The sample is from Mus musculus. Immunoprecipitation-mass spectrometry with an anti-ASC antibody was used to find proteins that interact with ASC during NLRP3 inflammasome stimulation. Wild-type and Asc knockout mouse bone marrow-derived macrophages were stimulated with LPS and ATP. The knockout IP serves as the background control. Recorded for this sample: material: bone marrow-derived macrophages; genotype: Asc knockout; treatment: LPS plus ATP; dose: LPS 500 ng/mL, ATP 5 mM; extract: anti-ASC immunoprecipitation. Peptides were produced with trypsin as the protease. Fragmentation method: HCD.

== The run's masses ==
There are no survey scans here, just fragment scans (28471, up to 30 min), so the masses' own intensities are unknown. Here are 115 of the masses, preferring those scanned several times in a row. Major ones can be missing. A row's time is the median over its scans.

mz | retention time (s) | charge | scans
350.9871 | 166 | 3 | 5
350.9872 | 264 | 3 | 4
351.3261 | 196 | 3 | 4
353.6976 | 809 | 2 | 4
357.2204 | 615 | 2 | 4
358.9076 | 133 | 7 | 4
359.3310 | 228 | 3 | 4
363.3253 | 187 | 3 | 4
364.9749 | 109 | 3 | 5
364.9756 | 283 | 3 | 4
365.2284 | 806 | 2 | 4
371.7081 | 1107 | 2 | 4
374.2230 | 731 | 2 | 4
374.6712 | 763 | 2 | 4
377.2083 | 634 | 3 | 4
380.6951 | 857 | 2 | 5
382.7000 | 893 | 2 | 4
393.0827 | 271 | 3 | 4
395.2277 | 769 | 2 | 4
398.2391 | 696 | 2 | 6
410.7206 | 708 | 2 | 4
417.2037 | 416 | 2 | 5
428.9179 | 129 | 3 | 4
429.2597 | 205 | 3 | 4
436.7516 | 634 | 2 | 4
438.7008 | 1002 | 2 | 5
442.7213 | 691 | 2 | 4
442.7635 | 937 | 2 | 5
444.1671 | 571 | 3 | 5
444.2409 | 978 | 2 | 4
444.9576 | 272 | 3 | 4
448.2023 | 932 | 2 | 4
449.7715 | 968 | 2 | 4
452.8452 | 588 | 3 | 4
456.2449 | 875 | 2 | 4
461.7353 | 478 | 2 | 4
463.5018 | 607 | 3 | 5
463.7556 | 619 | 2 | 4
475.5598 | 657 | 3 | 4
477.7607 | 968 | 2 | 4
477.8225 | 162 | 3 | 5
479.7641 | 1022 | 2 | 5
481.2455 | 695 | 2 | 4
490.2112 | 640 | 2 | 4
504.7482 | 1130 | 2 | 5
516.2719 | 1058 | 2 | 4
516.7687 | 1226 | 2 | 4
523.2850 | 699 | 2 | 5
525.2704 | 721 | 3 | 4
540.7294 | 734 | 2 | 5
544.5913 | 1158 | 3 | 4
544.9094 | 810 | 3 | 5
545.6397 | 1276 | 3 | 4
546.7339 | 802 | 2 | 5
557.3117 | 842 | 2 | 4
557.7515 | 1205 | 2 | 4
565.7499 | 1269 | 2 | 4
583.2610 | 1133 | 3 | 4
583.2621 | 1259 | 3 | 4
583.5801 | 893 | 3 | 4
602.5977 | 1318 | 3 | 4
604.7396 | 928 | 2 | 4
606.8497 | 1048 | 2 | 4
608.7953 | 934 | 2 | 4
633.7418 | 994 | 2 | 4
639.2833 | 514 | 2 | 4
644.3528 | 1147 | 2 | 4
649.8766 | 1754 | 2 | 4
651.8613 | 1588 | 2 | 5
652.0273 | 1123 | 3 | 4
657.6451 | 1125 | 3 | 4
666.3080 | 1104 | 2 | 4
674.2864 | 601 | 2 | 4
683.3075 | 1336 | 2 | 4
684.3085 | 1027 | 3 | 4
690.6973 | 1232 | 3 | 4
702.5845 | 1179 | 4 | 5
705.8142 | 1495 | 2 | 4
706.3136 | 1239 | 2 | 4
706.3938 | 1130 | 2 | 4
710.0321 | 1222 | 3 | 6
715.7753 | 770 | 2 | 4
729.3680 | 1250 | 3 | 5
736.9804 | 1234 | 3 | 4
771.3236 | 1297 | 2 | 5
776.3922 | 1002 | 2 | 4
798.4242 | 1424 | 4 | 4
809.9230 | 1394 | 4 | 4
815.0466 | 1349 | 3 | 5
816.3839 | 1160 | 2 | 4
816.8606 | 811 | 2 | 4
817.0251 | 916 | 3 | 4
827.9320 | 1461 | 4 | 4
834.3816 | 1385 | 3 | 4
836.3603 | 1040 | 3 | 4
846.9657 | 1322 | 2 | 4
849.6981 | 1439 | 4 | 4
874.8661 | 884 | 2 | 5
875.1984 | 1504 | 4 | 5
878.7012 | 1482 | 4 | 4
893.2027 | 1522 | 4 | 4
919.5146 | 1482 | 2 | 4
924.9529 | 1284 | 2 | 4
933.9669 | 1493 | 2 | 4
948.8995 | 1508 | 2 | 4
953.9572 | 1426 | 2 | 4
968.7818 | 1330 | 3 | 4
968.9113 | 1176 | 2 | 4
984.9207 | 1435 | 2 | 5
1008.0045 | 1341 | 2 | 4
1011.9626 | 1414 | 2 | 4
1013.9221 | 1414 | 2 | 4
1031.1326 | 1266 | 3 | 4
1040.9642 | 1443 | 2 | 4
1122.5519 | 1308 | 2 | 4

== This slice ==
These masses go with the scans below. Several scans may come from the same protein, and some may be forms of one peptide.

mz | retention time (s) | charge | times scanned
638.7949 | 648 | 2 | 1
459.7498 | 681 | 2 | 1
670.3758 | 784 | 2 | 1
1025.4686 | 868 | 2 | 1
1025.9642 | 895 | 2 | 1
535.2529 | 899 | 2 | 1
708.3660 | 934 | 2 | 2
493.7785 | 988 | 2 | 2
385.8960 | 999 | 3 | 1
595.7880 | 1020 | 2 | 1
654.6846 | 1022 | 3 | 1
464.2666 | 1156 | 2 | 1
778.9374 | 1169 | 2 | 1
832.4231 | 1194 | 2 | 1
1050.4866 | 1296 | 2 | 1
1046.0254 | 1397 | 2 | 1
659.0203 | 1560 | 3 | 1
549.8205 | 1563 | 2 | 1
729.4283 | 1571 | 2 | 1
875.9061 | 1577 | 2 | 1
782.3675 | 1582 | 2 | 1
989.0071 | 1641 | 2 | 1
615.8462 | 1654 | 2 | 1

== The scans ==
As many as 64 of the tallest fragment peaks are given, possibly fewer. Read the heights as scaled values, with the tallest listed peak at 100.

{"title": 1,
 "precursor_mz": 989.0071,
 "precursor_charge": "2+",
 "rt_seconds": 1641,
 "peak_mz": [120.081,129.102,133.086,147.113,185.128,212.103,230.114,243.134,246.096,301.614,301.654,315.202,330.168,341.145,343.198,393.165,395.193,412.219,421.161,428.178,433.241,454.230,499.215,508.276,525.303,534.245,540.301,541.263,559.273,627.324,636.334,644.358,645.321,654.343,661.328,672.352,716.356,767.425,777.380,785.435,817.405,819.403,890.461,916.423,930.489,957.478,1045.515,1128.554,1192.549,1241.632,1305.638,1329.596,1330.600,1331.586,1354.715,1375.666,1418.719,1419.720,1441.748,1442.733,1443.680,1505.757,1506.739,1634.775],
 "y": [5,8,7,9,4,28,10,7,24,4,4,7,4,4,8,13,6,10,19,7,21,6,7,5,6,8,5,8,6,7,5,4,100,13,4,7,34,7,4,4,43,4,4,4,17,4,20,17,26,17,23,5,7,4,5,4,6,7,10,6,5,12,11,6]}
Possible sequences:
1. GTALESLIM(+15.99)DITAPDSQAK | 90%
From: Microtubule-actin cross-linking factor 1, isoforms 1/2/3/4 (Macf1, Q9QXZ0)
Peak annotations:
129.102  y(1)-H2O
147.113  y(1)
185.128  internal-AL
212.103  b(3)-H2O
230.114  b(3)
243.134  internal-LE
315.202  a(4)
330.168  internal-LES
343.198  b(4)
428.178  internal-PDSQ
433.241  y(4)
454.230  b(5)-H2O
499.215  internal-PDSQA
541.263  b(6)-H2O
559.273  b(6)
644.358  a(7)
645.321  y(6)
654.343  b(7)-H2O
672.352  b(7)
716.356  y(7)
767.425  b(8)-H2O
785.435  b(8)
817.405  y(8)
930.489  y(9)
1045.515  y(10)
1128.554  y(11)-CH4SO
1192.549  y(11)
1241.632  y(12)-CH4SO
1305.638  y(12)
1354.715  y(13)-CH4SO
1418.719  y(13)
1419.720  y(13) M+1
1441.748  y(14)-CH4SO
1505.757  y(14)

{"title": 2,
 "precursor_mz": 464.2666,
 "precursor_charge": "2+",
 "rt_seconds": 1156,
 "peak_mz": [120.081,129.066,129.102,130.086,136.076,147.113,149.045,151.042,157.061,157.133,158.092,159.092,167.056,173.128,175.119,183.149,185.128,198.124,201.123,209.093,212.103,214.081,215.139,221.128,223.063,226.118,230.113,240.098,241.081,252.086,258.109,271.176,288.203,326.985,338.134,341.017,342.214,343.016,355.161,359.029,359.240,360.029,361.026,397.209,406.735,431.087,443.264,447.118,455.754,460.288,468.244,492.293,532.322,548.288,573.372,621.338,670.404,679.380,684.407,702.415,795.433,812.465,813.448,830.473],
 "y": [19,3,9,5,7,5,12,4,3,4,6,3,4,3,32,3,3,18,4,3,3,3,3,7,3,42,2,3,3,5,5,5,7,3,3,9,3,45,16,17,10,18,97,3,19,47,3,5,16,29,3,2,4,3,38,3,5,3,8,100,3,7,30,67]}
Possible sequences:
1. PQELTALR | 99%
From: Microtubule-actin cross-linking factor 1, isoforms 1/2/3/4 (Macf1, Q9QXZ0)
Peak annotations:
157.133  internal-AL-CO
158.092  y(1)-NH3
175.119  y(1)
185.128  internal-AL
198.124  a(2)
209.093  b(2)-NH3
215.139  internal-LT
226.118  b(2)
230.113  internal-QE-CO
240.098  internal-QE-H2O
258.109  internal-QE
271.176  y(2)-NH3
288.203  y(2)
338.134  b(3)-NH3
342.214  y(3)-NH3
355.161  b(3)
359.240  y(3)
406.735  y(7)-H2O^2
443.264  y(4)-NH3
455.754  precursor-NH3^2
460.288  y(4)
468.244  b(4)
573.372  y(5)
684.407  y(6)-H2O
702.415  y(6)
812.465  y(7)-H2O
813.448  y(7)-NH3
830.473  y(7)

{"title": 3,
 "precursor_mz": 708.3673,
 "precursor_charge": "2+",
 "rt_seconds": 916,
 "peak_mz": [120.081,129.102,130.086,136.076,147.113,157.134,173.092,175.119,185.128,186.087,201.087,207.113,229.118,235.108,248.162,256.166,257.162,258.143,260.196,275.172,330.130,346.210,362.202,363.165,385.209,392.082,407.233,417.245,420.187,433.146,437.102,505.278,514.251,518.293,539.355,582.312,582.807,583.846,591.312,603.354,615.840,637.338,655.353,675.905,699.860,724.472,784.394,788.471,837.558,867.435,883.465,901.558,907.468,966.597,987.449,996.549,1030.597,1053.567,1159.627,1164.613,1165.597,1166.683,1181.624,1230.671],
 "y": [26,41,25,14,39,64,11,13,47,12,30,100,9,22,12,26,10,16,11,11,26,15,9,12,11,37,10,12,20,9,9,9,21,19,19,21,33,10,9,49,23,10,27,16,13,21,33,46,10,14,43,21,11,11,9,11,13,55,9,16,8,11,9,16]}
Possible sequences:
1. SFQGLVEHTAAQK | 99%
From: Microtubule-actin cross-linking factor 1, isoforms 1/2/3/4 (Macf1, Q9QXZ0)
Peak annotations:
120.081  immonium F
129.102  y(1)-H2O
130.086  y(1)-NH3
147.113  y(1)
173.092  internal-TA
186.087  internal-QG
207.113  a(2)
229.118  internal-VE
235.108  b(2)
257.162  y(2)-H2O
258.143  y(2)-NH3
275.172  y(2)
346.210  y(3)
363.165  b(3)
417.245  y(4)
420.187  b(4)
518.293  y(5)
582.312  y(11)-H2O^2
582.807  y(11)-NH3^2
591.312  y(11)^2
637.338  y(6)-H2O
655.353  y(6)
699.860  precursor-NH3^2
784.394  y(7)
883.465  y(8)
996.549  y(9)
1053.567  y(10)
1164.613  y(11)-NH3
1181.624  y(11)

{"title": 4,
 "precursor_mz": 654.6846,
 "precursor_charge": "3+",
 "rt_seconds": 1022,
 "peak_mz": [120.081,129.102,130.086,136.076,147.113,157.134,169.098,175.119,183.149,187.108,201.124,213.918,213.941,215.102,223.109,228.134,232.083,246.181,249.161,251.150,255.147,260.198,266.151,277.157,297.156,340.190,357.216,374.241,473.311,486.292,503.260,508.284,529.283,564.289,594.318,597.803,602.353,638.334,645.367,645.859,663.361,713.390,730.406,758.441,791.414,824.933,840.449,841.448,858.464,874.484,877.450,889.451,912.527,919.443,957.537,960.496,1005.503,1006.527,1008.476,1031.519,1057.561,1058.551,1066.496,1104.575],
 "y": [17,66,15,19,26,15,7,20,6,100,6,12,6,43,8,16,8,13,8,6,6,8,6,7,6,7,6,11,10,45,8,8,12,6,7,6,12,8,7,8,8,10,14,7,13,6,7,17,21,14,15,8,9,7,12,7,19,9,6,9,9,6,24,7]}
Possible sequences:
1. DVVQGHLQQVQQEVQVK | 99%
From: Microtubule-actin cross-linking factor 1, isoforms 1/2/3/4 (Macf1, Q9QXZ0)
Peak annotations:
129.102  y(1)-H2O
130.086  y(1)-NH3
147.113  y(1)
187.108  a(2)
215.102  b(2)
228.134  internal-VQ
246.181  y(2)
251.150  internal-HL
357.216  y(3)-NH3
374.241  y(3)
473.311  y(4)
503.260  b(9)^2
602.353  y(5)
713.390  y(6)-NH3
730.406  y(6)
824.933  y(14)^2
840.449  y(7)-H2O
841.448  y(7)-NH3
858.464  y(7)
874.484  y(15)^2
877.450  b(8)
957.537  y(8)
1005.503  b(9)
1104.575  b(10)

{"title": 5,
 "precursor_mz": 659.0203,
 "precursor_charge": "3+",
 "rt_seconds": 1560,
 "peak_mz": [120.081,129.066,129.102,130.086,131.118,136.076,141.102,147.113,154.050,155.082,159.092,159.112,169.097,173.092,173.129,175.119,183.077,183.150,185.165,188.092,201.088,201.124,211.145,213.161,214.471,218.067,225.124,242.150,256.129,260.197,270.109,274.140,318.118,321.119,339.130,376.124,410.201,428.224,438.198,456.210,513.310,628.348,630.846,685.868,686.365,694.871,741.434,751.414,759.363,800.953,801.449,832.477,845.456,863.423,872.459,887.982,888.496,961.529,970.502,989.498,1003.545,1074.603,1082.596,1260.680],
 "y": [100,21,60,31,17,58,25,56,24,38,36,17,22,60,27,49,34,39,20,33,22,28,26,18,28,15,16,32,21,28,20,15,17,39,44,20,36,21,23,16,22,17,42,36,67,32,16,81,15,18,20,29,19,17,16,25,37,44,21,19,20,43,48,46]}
Possible sequences:
1. EASSVLQWLESKEEVLK | 99%
From: Microtubule-actin cross-linking factor 1, isoforms 1/2/3/4 (Macf1, Q9QXZ0)
Peak annotations:
129.102  y(1)-H2O
130.086  y(1)-NH3
147.113  y(1)
159.092  immonium W
173.092  a(2)
183.077  b(2)-H2O
201.088  b(2)
256.129  internal-SSV-H2O
260.197  y(2)
270.109  b(3)-H2O
274.140  internal-SSV
456.210  b(5)-H2O
630.846  y(10)^2
685.868  y(11)-H2O^2
686.365  y(11)-NH3^2
694.871  y(11)^2
751.414  y(12)^2
800.953  y(13)^2
801.449  y(13)^2 M+1
832.477  y(7)
887.982  y(15)^2
961.529  y(8)
1074.603  y(9)
1260.680  y(10)

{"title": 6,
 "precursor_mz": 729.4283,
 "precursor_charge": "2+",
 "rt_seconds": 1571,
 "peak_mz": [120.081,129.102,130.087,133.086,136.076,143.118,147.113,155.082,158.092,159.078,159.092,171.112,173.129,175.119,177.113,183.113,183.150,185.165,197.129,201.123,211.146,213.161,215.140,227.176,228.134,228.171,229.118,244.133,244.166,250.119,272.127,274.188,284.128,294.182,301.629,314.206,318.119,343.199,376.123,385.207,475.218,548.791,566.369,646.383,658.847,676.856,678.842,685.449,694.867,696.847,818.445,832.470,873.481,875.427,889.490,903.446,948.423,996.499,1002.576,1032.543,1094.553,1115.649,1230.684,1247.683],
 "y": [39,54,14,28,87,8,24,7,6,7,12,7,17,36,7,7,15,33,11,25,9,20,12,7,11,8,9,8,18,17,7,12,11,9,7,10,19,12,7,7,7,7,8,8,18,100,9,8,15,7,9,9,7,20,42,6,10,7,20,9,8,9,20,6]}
Possible sequences:
1. VKDLLGWVSTLAR | 98%
From: Microtubule-actin cross-linking factor 1, isoforms 1/2/3/4 (Macf1, Q9QXZ0)
Peak annotations:
158.092  y(1)-NH3
159.092  immonium W
175.119  y(1)
211.146  b(2)-NH3
228.171  b(2)
343.199  b(3)
646.383  y(6)
832.470  y(7)
889.490  y(8)
1002.576  y(9)
1115.649  y(10)
1230.684  y(11)

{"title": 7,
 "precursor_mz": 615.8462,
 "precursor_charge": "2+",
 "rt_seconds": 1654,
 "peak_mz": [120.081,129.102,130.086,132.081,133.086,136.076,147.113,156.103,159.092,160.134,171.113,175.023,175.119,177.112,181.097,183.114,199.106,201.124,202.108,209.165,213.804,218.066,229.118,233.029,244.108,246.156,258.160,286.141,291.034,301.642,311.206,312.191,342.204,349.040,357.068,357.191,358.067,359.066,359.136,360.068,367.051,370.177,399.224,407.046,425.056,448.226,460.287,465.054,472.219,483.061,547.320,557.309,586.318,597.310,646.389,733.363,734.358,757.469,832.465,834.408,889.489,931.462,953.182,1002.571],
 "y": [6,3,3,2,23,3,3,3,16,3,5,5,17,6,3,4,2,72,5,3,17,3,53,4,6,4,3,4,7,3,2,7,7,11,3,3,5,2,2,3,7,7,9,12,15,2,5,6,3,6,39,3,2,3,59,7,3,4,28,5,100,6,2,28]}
Against scan 6, this peptide measures about 227.16 Da lighter. Shared peaks include that scan's y(1), y(6), y(7), y(8) and y(9).
Possible sequences:
1. DLLGWVSTLAR | 99%
From: Microtubule-actin cross-linking factor 1, isoforms 1/2/3/4 (Macf1, Q9QXZ0)
Peak annotations:
159.092  immonium W
171.113  internal-LG
175.119  y(1)
201.124  a(2)
229.118  b(2)
244.108  internal-GW
246.156  y(2)
342.204  b(3)
357.191  internal-LGW
399.224  b(4)
460.287  y(4)
547.320  y(5)
646.389  y(6)
832.465  y(7)
889.489  y(8)
1002.571  y(9)

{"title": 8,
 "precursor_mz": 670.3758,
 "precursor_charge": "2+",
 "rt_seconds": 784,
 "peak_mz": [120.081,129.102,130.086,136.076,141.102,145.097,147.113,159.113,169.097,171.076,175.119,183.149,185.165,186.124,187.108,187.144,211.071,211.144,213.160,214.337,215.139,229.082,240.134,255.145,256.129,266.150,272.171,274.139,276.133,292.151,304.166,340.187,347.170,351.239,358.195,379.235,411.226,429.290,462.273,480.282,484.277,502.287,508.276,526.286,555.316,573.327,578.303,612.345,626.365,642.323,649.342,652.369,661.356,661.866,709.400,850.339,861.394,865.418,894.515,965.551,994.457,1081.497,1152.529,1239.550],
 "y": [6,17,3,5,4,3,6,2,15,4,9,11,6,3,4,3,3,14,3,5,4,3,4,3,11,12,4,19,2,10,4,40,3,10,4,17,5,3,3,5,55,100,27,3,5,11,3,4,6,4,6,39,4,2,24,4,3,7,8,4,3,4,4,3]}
Possible sequences:
1. VGFAAGKPPVSGPR | 90%
From: Microtubule-actin cross-linking factor 1, isoforms 1/2/3/4 (Macf1, Q9QXZ0)
Peak annotations:
120.081  immonium F
129.102  a(2)
175.119  y(1)
255.145  y(2)-NH3
272.171  y(2)
304.166  b(3)
526.286  b(12)-NH3^2
612.345  y(6)
661.866  precursor-NH3^2
709.400  y(7)
894.515  y(9)
965.551  y(10)

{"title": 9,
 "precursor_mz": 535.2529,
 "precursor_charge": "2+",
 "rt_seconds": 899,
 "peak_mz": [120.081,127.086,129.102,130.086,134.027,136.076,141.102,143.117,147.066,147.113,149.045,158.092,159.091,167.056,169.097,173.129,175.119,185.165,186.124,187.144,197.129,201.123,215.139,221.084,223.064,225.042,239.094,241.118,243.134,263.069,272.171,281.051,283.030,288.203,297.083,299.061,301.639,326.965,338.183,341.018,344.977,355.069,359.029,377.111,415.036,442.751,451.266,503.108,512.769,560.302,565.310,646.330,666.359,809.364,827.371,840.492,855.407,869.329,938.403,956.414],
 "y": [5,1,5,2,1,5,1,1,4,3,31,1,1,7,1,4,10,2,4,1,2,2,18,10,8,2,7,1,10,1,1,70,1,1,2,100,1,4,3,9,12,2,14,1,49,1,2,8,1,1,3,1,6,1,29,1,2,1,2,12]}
Possible sequences:
1. LEC[+58.0055]TNLYR | 90%
From: Microtubule-actin cross-linking factor 1, isoforms 1/2/3/4 (Macf1, Q9QXZ0)
Peak annotations:
136.076  immonium Y
158.092  y(1)-NH3
175.119  y(1)
215.139  a(2)
243.134  b(2)
338.183  y(2)
377.111  internal-C[+58.0055]TN
451.266  y(3)
565.310  y(4)
666.359  y(5)
809.364  y(6)-H2O
827.371  y(6)
938.403  y(7)-H2O
956.414  y(7)

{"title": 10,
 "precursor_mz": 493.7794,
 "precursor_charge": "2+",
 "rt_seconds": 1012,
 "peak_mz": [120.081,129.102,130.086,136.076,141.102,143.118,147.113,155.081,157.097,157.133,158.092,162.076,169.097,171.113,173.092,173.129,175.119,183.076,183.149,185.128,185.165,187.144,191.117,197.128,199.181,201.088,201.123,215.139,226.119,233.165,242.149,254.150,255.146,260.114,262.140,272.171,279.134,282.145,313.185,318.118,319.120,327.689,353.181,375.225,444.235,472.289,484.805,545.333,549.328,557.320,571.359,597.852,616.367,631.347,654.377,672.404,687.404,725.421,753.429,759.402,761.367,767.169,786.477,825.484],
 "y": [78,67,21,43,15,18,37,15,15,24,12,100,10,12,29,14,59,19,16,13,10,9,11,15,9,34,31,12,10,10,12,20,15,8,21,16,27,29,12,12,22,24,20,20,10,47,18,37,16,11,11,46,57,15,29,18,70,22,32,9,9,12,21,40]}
Possible sequences:
1. EAVAAGLLDK | 99%
From: Microtubule-actin cross-linking factor 1, isoforms 1/2/3/4 (Macf1, Q9QXZ0)
Peak annotations:
129.102  y(1)-H2O
130.086  y(1)-NH3
147.113  y(1)
173.092  a(2)
183.076  b(2)-H2O
201.088  b(2)
242.149  internal-AVA
262.140  y(2)
282.145  b(3)-H2O
313.185  internal-AVAA
353.181  b(4)-H2O
375.225  y(3)
545.333  y(5)
616.367  y(6)
687.404  y(7)
725.421  b(8)
786.477  y(8)

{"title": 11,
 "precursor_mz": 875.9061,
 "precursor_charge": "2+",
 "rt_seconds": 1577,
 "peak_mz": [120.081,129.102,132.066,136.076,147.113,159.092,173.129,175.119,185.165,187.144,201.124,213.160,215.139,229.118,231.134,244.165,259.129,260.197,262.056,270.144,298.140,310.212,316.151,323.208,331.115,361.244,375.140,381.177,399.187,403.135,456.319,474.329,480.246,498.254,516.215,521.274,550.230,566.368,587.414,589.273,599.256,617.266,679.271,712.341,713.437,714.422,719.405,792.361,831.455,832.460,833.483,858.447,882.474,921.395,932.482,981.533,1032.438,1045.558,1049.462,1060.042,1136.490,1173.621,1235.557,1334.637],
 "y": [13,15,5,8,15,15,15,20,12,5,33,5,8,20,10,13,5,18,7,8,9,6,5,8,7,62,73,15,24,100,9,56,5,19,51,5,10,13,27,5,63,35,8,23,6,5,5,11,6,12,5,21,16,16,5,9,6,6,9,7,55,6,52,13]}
Possible sequences:
1. DLSTVVSQELEC[+58.0055]VDR | 90%
From: Microtubule-actin cross-linking factor 1, isoforms 1/2/3/4 (Macf1, Q9QXZ0)
Peak annotations:
175.119  y(1)
201.124  a(2)
229.118  b(2)
298.140  b(3)-H2O
316.151  b(3)
399.187  b(4)-H2O
498.254  b(5)-H2O
550.230  y(4)
679.271  y(5)
792.361  y(6)
921.395  y(7)
1032.438  y(8)-NH3
1049.462  y(8)
1136.490  y(9)
1235.557  y(10)
1334.637  y(11)

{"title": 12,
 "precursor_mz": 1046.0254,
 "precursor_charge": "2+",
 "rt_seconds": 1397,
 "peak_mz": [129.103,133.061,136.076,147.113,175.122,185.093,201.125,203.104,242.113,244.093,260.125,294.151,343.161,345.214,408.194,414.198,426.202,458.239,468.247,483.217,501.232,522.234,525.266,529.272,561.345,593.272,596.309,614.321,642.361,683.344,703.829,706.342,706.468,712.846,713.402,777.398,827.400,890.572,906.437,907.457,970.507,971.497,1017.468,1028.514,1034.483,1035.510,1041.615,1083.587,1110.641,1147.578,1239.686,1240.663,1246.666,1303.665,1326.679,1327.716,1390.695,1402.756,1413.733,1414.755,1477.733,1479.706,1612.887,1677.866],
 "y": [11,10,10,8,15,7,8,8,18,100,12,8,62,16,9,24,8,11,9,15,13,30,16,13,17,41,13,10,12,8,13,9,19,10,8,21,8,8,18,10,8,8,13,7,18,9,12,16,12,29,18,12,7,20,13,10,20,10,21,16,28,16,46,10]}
Possible sequences:
1. DQVASLSSGVIQEALANNM(+15.99)K | 99%
From: Microtubule-actin cross-linking factor 1, isoforms 1/2/3/4 (Macf1, Q9QXZ0)
Peak annotations:
129.103  y(1)-H2O
147.113  y(1)
201.125  internal-SL
244.093  b(2)
294.151  y(2)
343.161  b(3)
408.194  y(3)
414.198  b(4)
458.239  y(4)-CH4SO
483.217  b(5)-H2O
501.232  b(5)
522.234  y(4)
529.272  y(5)-CH4SO
593.272  y(5)
596.309  b(6)-H2O
614.321  b(6)
642.361  y(6)-CH4SO
683.344  b(7)-H2O
777.398  y(7)
827.400  b(9)-H2O
906.437  y(8)
1017.468  y(9)-NH3
1034.483  y(9)
1083.587  y(10)-CH4SO
1147.578  y(10)
1246.666  y(11)
1303.665  y(12)
1390.695  y(13)
1413.733  y(14)-CH4SO
1477.733  y(14)
1677.866  y(16)

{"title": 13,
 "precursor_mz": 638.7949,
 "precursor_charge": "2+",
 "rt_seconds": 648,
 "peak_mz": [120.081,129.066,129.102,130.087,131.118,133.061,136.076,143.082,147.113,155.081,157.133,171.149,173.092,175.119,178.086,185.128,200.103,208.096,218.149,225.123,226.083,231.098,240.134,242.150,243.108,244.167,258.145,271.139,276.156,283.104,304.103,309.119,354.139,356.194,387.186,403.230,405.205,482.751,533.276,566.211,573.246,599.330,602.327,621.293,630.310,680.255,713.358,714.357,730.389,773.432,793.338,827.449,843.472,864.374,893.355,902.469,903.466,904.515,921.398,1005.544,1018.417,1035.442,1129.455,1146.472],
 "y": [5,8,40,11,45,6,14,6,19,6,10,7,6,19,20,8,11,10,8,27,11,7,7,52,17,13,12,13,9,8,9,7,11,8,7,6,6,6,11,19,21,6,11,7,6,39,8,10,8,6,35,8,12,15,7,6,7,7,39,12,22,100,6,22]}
Possible sequences:
1. IQNGALNC[+58.0055]EEK | 90%
From: Microtubule-actin cross-linking factor 1, isoforms 1/2/3/4 (Macf1, Q9QXZ0)
Peak annotations:
129.066  internal-GA
129.102  y(1)-H2O
130.087  y(1)-NH3
147.113  y(1)
157.133  internal-AL-CO
185.128  internal-AL
225.123  b(2)-NH3
242.150  b(2)
243.108  internal-QN
258.145  y(2)-H2O
276.156  y(2)
356.194  b(3)
387.186  y(3)-H2O
566.211  y(4)
573.246  y(10)-H2O^2
680.255  y(5)
793.338  y(6)
864.374  y(7)
921.398  y(8)
1018.417  y(9)-NH3
1035.442  y(9)
1146.472  y(10)-NH3

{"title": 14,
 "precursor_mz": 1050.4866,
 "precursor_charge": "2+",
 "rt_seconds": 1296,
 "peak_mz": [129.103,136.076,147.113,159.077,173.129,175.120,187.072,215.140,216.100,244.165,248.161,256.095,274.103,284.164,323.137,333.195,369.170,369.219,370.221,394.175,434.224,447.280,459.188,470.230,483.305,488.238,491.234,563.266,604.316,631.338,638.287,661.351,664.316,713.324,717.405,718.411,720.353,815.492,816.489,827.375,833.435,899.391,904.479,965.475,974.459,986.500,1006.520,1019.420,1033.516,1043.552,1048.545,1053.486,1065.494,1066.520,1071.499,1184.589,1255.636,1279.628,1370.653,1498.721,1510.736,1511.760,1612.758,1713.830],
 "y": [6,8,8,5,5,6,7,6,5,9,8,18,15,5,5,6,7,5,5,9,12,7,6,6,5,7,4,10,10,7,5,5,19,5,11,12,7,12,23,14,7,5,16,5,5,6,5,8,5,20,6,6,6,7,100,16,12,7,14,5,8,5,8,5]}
Possible sequences:
1. DASLTNQDALPFYTEGETK | 99%
From: Microtubule-actin cross-linking factor 1, isoforms 1/2/3/4 (Macf1, Q9QXZ0)
Peak annotations:
129.103  y(1)-H2O
136.076  immonium Y
147.113  y(1)
159.077  a(2)
187.072  b(2)
215.140  internal-LT
216.100  internal-TN
248.161  y(2)
256.095  b(3)-H2O
274.103  b(3)
369.170  b(4)-H2O
434.224  y(4)
459.188  internal-TNQD
470.230  b(5)-H2O
488.238  b(5)
563.266  y(5)
638.287  internal-PFYTE
664.316  y(6)
713.324  b(7)-NH3
827.375  y(7)
899.391  b(9)-NH3
974.459  y(8)
1053.486  y(9)-H2O
1071.499  y(9)
1184.589  y(10)
1255.636  y(11)
1370.653  y(12)
1498.721  y(13)
1612.758  y(14)
1713.830  y(15)

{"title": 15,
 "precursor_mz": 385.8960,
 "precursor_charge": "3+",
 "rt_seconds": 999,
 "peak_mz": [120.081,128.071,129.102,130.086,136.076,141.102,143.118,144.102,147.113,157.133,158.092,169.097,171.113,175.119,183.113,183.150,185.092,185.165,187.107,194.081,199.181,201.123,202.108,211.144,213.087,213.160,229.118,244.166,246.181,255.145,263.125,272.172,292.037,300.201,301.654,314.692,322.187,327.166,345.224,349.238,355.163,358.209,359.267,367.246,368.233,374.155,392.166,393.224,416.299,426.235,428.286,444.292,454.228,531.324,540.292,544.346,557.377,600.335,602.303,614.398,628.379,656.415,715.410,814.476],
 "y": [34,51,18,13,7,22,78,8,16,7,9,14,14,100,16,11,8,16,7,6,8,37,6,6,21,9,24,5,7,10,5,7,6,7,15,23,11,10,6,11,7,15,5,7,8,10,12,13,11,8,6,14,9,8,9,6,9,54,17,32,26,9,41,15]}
Possible sequences:
1. LDLVSPDLKR | 99%
From: Microtubule-actin cross-linking factor 1, isoforms 1/2/3/4 (Macf1, Q9QXZ0)
Peak annotations:
158.092  y(1)-NH3
175.119  y(1)
201.123  a(2)
229.118  b(2)
314.692  y(5)^2
358.209  y(6)^2
416.299  y(3)
531.324  y(4)
628.379  y(5)
715.410  y(6)
814.476  y(7)

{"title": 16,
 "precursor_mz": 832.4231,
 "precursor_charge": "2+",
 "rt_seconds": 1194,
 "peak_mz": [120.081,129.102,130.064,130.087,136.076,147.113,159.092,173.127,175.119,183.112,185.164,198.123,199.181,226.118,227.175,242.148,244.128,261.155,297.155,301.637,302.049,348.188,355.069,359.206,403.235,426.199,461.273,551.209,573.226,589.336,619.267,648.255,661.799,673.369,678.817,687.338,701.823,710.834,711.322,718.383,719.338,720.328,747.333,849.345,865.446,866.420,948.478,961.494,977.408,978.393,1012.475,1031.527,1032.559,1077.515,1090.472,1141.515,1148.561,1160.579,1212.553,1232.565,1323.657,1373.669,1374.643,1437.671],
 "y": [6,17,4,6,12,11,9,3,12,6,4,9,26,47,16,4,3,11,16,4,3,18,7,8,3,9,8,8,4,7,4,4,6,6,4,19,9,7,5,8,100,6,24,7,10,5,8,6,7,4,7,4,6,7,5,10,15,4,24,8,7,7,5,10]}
Possible sequences:
1. LLPQAEM(+15.99)FEQLSNK | 99%
From: Microtubule-actin cross-linking factor 1, isoforms 1/2/3/4 (Macf1, Q9QXZ0)
Peak annotations:
120.081  immonium F
129.102  y(1)-H2O
130.087  y(1)-NH3
147.113  y(1)
198.123  internal-PQ-CO
199.181  a(2)
226.118  internal-PQ
227.175  b(2)
242.148  internal-QL
244.128  y(2)-NH3
261.155  y(2)
297.155  internal-PQA
348.188  y(3)
426.199  internal-PQAE
461.273  y(4)
589.336  y(5)
661.799  y(11)-H2O^2
687.338  y(12)-CH4SO^2
710.834  y(12)-NH3^2
718.383  y(6)
719.338  y(12)^2
865.446  y(7)
948.478  y(8)-CH4SO
1012.475  y(8)
1077.515  y(9)-CH4SO
1141.515  y(9)
1148.561  y(10)-CH4SO
1212.553  y(10)
1373.669  y(12)-CH4SO
1437.671  y(12)

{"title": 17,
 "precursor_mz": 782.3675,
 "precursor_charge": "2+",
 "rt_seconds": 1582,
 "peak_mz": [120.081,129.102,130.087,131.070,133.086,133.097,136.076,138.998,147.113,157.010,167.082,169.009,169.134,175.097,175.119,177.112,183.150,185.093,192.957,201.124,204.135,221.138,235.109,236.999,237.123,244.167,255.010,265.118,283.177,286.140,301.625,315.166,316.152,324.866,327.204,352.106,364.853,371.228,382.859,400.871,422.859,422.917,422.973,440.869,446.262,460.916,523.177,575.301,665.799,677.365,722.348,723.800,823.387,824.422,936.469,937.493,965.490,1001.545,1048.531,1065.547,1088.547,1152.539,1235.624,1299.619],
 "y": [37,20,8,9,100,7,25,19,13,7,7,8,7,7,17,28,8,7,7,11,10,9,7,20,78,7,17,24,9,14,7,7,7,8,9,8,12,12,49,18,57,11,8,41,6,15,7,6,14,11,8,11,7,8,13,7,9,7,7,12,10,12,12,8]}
Possible sequences:
1. TYFSELTM(+15.99)ELEGK | 99%
From: Microtubule-actin cross-linking factor 1, isoforms 1/2/3/4 (Macf1, Q9QXZ0)
Peak annotations:
120.081  immonium F
129.102  y(1)-H2O
130.087  y(1)-NH3
136.076  immonium Y
147.113  y(1)
204.135  y(2)
237.123  a(2)
265.118  b(2)
315.166  y(3)-H2O
316.152  y(3)-NH3
446.262  y(4)
575.301  y(5)
722.348  y(6)
823.387  y(7)
936.469  y(8)
1088.547  y(10)-CH4SO
1152.539  y(10)
1235.624  y(11)-CH4SO
1299.619  y(11)

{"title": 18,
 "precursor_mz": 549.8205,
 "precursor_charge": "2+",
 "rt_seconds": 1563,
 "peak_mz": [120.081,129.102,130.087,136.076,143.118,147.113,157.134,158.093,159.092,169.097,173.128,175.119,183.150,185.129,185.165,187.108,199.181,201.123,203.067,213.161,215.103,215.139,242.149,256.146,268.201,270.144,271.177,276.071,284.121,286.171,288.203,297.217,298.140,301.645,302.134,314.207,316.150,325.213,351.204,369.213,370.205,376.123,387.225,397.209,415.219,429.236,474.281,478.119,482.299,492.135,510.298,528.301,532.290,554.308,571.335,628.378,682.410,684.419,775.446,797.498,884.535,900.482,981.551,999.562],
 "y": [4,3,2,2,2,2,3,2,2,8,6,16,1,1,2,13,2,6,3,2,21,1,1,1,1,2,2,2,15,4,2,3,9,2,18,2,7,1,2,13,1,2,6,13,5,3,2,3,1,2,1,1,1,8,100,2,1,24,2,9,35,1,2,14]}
Possible sequences:
1. VDSLIPWIR | 99%
From: Microtubule-actin cross-linking factor 1, isoforms 1/2/3/4 (Macf1, Q9QXZ0)
Peak annotations:
158.093  y(1)-NH3
159.092  immonium W
173.128  internal-SL-CO
175.119  y(1)
187.108  a(2)
201.123  internal-SL
203.067  internal-DS
215.103  b(2)
271.177  y(2)-NH3
284.121  b(3)-H2O
286.171  y(4)^2
288.203  y(2)
298.140  internal-DSL-H2O
302.134  b(3)
314.207  internal-SLI
316.150  internal-DSL
387.225  a(4)
397.209  b(4)-H2O
415.219  b(4)
429.236  internal-DSLI
474.281  y(3)
528.301  b(5)
554.308  y(4)-NH3
571.335  y(4)
684.419  y(5)
797.498  y(6)
884.535  y(7)
981.551  y(8)-H2O
999.562  y(8)

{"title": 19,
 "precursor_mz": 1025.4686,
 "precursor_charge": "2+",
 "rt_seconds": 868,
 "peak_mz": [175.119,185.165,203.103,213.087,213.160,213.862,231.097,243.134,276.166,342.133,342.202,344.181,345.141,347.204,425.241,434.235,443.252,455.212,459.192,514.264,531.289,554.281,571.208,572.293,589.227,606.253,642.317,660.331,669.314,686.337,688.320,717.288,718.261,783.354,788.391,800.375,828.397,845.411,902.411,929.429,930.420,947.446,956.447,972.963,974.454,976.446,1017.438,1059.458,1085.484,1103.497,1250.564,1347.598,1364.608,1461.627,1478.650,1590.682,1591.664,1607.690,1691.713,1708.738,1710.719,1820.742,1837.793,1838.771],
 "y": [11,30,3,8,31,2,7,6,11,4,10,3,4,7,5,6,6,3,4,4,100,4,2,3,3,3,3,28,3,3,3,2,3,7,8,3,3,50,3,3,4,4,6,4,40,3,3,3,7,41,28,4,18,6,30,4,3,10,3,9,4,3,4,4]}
Possible sequences:
1. VLETENNFEEGQEPSATR | 99%
From: Microtubule-actin cross-linking factor 1, isoforms 1/2/3/4 (Macf1, Q9QXZ0)
Peak annotations:
175.119  y(1)
185.165  a(2)
203.103  internal-ET-CO
213.087  internal-ET-H2O
213.160  b(2)
231.097  internal-ET
243.134  internal-LE
276.166  y(2)
342.202  b(3)
344.181  internal-LET
345.141  internal-TEN
347.204  y(3)
425.241  b(4)-H2O
434.235  y(4)
443.252  b(4)
514.264  y(5)-NH3
531.289  y(5)
554.281  b(5)-H2O
572.293  b(5)
642.317  y(6)-H2O
660.331  y(6)
669.314  b(6)-NH3
686.337  b(6)
783.354  b(7)-NH3
788.391  y(7)
800.375  b(7)
845.411  y(8)
929.429  b(8)-H2O
930.420  b(8)-NH3
947.446  b(8)
956.447  y(9)-H2O
974.454  y(9)
1059.458  b(9)-NH3
1085.484  y(10)-H2O
1103.497  y(10)
1250.564  y(11)
1364.608  y(12)
1461.627  y(13)-NH3
1478.650  y(13)
1607.690  y(14)
1691.713  y(15)-NH3
1708.738  y(15)
1820.742  y(16)-NH3
1837.793  y(16)

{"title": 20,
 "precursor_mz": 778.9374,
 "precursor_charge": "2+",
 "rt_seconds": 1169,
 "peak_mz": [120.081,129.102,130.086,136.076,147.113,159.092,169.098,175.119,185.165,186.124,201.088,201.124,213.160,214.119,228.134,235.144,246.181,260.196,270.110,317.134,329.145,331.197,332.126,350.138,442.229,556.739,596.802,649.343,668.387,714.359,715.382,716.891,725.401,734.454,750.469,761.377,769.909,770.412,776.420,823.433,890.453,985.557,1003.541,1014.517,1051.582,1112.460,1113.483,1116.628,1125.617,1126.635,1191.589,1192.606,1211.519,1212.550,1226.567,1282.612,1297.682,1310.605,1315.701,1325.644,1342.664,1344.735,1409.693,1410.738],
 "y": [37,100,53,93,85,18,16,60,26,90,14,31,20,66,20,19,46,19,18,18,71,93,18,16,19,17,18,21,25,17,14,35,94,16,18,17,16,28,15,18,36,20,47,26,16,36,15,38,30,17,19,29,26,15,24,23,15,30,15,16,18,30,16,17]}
Possible sequences:
1. KLNDALDRLEELK | 90%
From: a variant or close relative of Microtubule-actin cross-linking factor 1, isoforms 1/2/3/4 (Macf1, Q9QXZ0)
Peak annotations:
129.102  y(1)-H2O
130.086  y(1)-NH3
147.113  y(1)
260.196  y(2)
649.343  b(11)^2
770.412  b(7)
1297.682  b(11)
1315.701  y(11)
1410.738  b(12)

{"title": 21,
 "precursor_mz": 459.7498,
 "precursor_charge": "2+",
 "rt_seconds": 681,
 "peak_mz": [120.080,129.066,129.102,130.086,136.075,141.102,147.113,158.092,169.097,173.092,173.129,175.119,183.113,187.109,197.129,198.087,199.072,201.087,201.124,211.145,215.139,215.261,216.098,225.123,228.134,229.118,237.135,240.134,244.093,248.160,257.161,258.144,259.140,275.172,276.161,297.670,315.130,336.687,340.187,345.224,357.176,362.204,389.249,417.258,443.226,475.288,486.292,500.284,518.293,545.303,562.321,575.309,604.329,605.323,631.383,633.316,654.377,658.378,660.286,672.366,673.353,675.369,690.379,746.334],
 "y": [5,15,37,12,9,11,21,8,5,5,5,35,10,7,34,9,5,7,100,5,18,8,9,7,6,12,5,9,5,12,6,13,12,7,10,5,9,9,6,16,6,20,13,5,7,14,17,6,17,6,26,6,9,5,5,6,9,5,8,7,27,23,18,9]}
Possible sequences:
1. DLQSISQK | 99%
From: Microtubule-actin cross-linking factor 1, isoforms 1/2/3/4 (Macf1, Q9QXZ0)
Peak annotations:
129.102  y(1)-H2O
130.086  y(1)-NH3
147.113  y(1)
201.124  a(2)
229.118  b(2)
257.161  y(2)-H2O
258.144  y(2)-NH3
275.172  y(2)
336.687  y(6)-H2O^2
357.176  b(3)
362.204  y(3)
475.288  y(4)
562.321  y(5)
672.366  y(6)-H2O
673.353  y(6)-NH3
690.379  y(6)

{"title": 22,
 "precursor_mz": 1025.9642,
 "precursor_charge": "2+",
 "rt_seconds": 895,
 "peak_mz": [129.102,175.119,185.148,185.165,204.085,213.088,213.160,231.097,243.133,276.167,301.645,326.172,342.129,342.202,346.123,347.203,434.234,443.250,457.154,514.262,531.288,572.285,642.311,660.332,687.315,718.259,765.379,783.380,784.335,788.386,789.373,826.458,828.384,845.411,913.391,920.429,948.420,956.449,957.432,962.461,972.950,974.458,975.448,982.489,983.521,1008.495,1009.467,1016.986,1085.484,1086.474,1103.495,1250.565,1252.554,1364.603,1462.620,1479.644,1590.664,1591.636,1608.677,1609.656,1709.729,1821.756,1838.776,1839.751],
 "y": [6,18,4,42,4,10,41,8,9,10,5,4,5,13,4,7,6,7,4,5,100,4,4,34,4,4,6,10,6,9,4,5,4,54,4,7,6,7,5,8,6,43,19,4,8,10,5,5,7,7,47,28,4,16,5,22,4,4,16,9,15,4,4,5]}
Against scan 19, the neutral mass is about 0.99 Da heavier. Recurring here: scan 19's y(5), y(6), y(7), y(8), y(9), y(10), y(11) and y(12). Shifted by that mass: scan 19's b(6) to 687.315, b(8) to 948.420, y(13) to 1479.644, y(14) to 1608.677, y(15) to 1709.729.
Possible sequences:
1. VLETEN(+0.98)NFEEGQEPSATR | 99%
From: Microtubule-actin cross-linking factor 1, isoforms 1/2/3/4 (Macf1, Q9QXZ0)
Peak annotations:
175.119  y(1)
185.165  a(2)
213.088  internal-ET-H2O
213.160  b(2)
231.097  internal-ET
243.133  internal-LE
276.167  y(2)
342.202  b(3)
346.123  internal-TEN(+0.98)
347.203  y(3)
434.234  y(4)
443.250  b(4)
514.262  y(5)-NH3
531.288  y(5)
572.285  b(5)
642.311  y(6)-H2O
660.332  y(6)
687.315  b(6)
784.335  b(7)-NH3
788.386  y(7)
828.384  y(8)-NH3
845.411  y(8)
948.420  b(8)
956.449  y(9)-H2O
957.432  y(9)-NH3
974.458  y(9)
1085.484  y(10)-H2O
1086.474  y(10)-NH3
1103.495  y(10)
1250.565  y(11)
1364.603  y(12)
1462.620  y(13)-NH3
1479.644  y(13)
1590.664  y(14)-H2O
1591.636  y(14)-NH3
1608.677  y(14)
1709.729  y(15)
1821.756  y(16)-NH3
1838.776  y(16)

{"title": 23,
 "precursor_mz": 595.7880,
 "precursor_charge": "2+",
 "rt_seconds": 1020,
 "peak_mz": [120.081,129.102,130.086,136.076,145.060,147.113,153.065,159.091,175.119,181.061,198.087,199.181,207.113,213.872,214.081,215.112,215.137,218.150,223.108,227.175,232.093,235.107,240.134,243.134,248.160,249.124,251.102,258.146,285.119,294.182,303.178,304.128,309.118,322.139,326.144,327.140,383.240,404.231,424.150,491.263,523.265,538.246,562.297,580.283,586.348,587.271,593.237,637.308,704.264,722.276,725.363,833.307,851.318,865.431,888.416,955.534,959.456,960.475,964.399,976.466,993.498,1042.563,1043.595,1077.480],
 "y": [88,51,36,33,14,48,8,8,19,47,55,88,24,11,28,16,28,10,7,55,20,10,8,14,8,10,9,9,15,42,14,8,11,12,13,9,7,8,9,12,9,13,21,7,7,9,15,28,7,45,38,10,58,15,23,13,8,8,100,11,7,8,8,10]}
Possible sequences:
1. LLLEEC[+58.0055]EQR | 90%
From: Microtubule-actin cross-linking factor 1, isoforms 1/2/3/4 (Macf1, Q9QXZ0)
Peak annotations:
175.119  y(1)
199.181  a(2)
227.175  b(2)
303.178  y(2)
587.271  precursor-NH3^2
593.237  y(4)
704.264  y(5)-H2O
722.276  y(5)
833.307  y(6)-H2O
851.318  y(6)
888.416  b(7)
964.399  y(7)
1077.480  y(8)

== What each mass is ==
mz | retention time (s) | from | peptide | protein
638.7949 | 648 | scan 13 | IQNGALNC[+58.0055]EEK | Macf1
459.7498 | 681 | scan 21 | DLQSISQK | Macf1
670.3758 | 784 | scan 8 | VGFAAGKPPVSGPR | Macf1
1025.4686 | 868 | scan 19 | VLETENNFEEGQEPSATR | Macf1
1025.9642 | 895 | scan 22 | VLETEN(+0.98)NFEEGQEPSATR | Macf1
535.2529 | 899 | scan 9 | LEC[+58.0055]TNLYR | Macf1
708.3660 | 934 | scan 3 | SFQGLVEHTAAQK | Macf1
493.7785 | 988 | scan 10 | EAVAAGLLDK | Macf1
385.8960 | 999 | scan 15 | LDLVSPDLKR | Macf1
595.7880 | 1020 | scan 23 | LLLEEC[+58.0055]EQR | Macf1
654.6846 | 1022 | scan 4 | DVVQGHLQQVQQEVQVK | Macf1
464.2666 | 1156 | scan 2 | PQELTALR | Macf1
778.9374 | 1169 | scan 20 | KLNDALDRLEELK | a variant or close relative of Macf1
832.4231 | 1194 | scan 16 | LLPQAEM(+15.99)FEQLSNK | Macf1
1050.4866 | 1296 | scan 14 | DASLTNQDALPFYTEGETK | Macf1
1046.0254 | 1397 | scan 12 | DQVASLSSGVIQEALANNM(+15.99)K | Macf1
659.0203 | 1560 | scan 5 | EASSVLQWLESKEEVLK | Macf1
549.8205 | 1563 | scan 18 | VDSLIPWIR | Macf1
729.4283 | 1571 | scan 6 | VKDLLGWVSTLAR | Macf1
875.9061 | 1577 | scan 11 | DLSTVVSQELEC[+58.0055]VDR | Macf1
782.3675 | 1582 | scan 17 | TYFSELTM(+15.99)ELEGK | Macf1
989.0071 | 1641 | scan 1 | GTALESLIM(+15.99)DITAPDSQAK | Macf1
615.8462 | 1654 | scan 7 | DLLGWVSTLAR | Macf1

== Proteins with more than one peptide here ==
- Scans 1, 2, 3, 4, 5, 6, 7, 8, 9, 10, 11, 12, 13, 14, 15, 16, 17, 18, 19, 20, 21, 22 and 23: 22 peptides of Microtubule-actin cross-linking factor 1, isoforms 1/2/3/4 (Macf1, Q9QXZ0) or of its close relatives.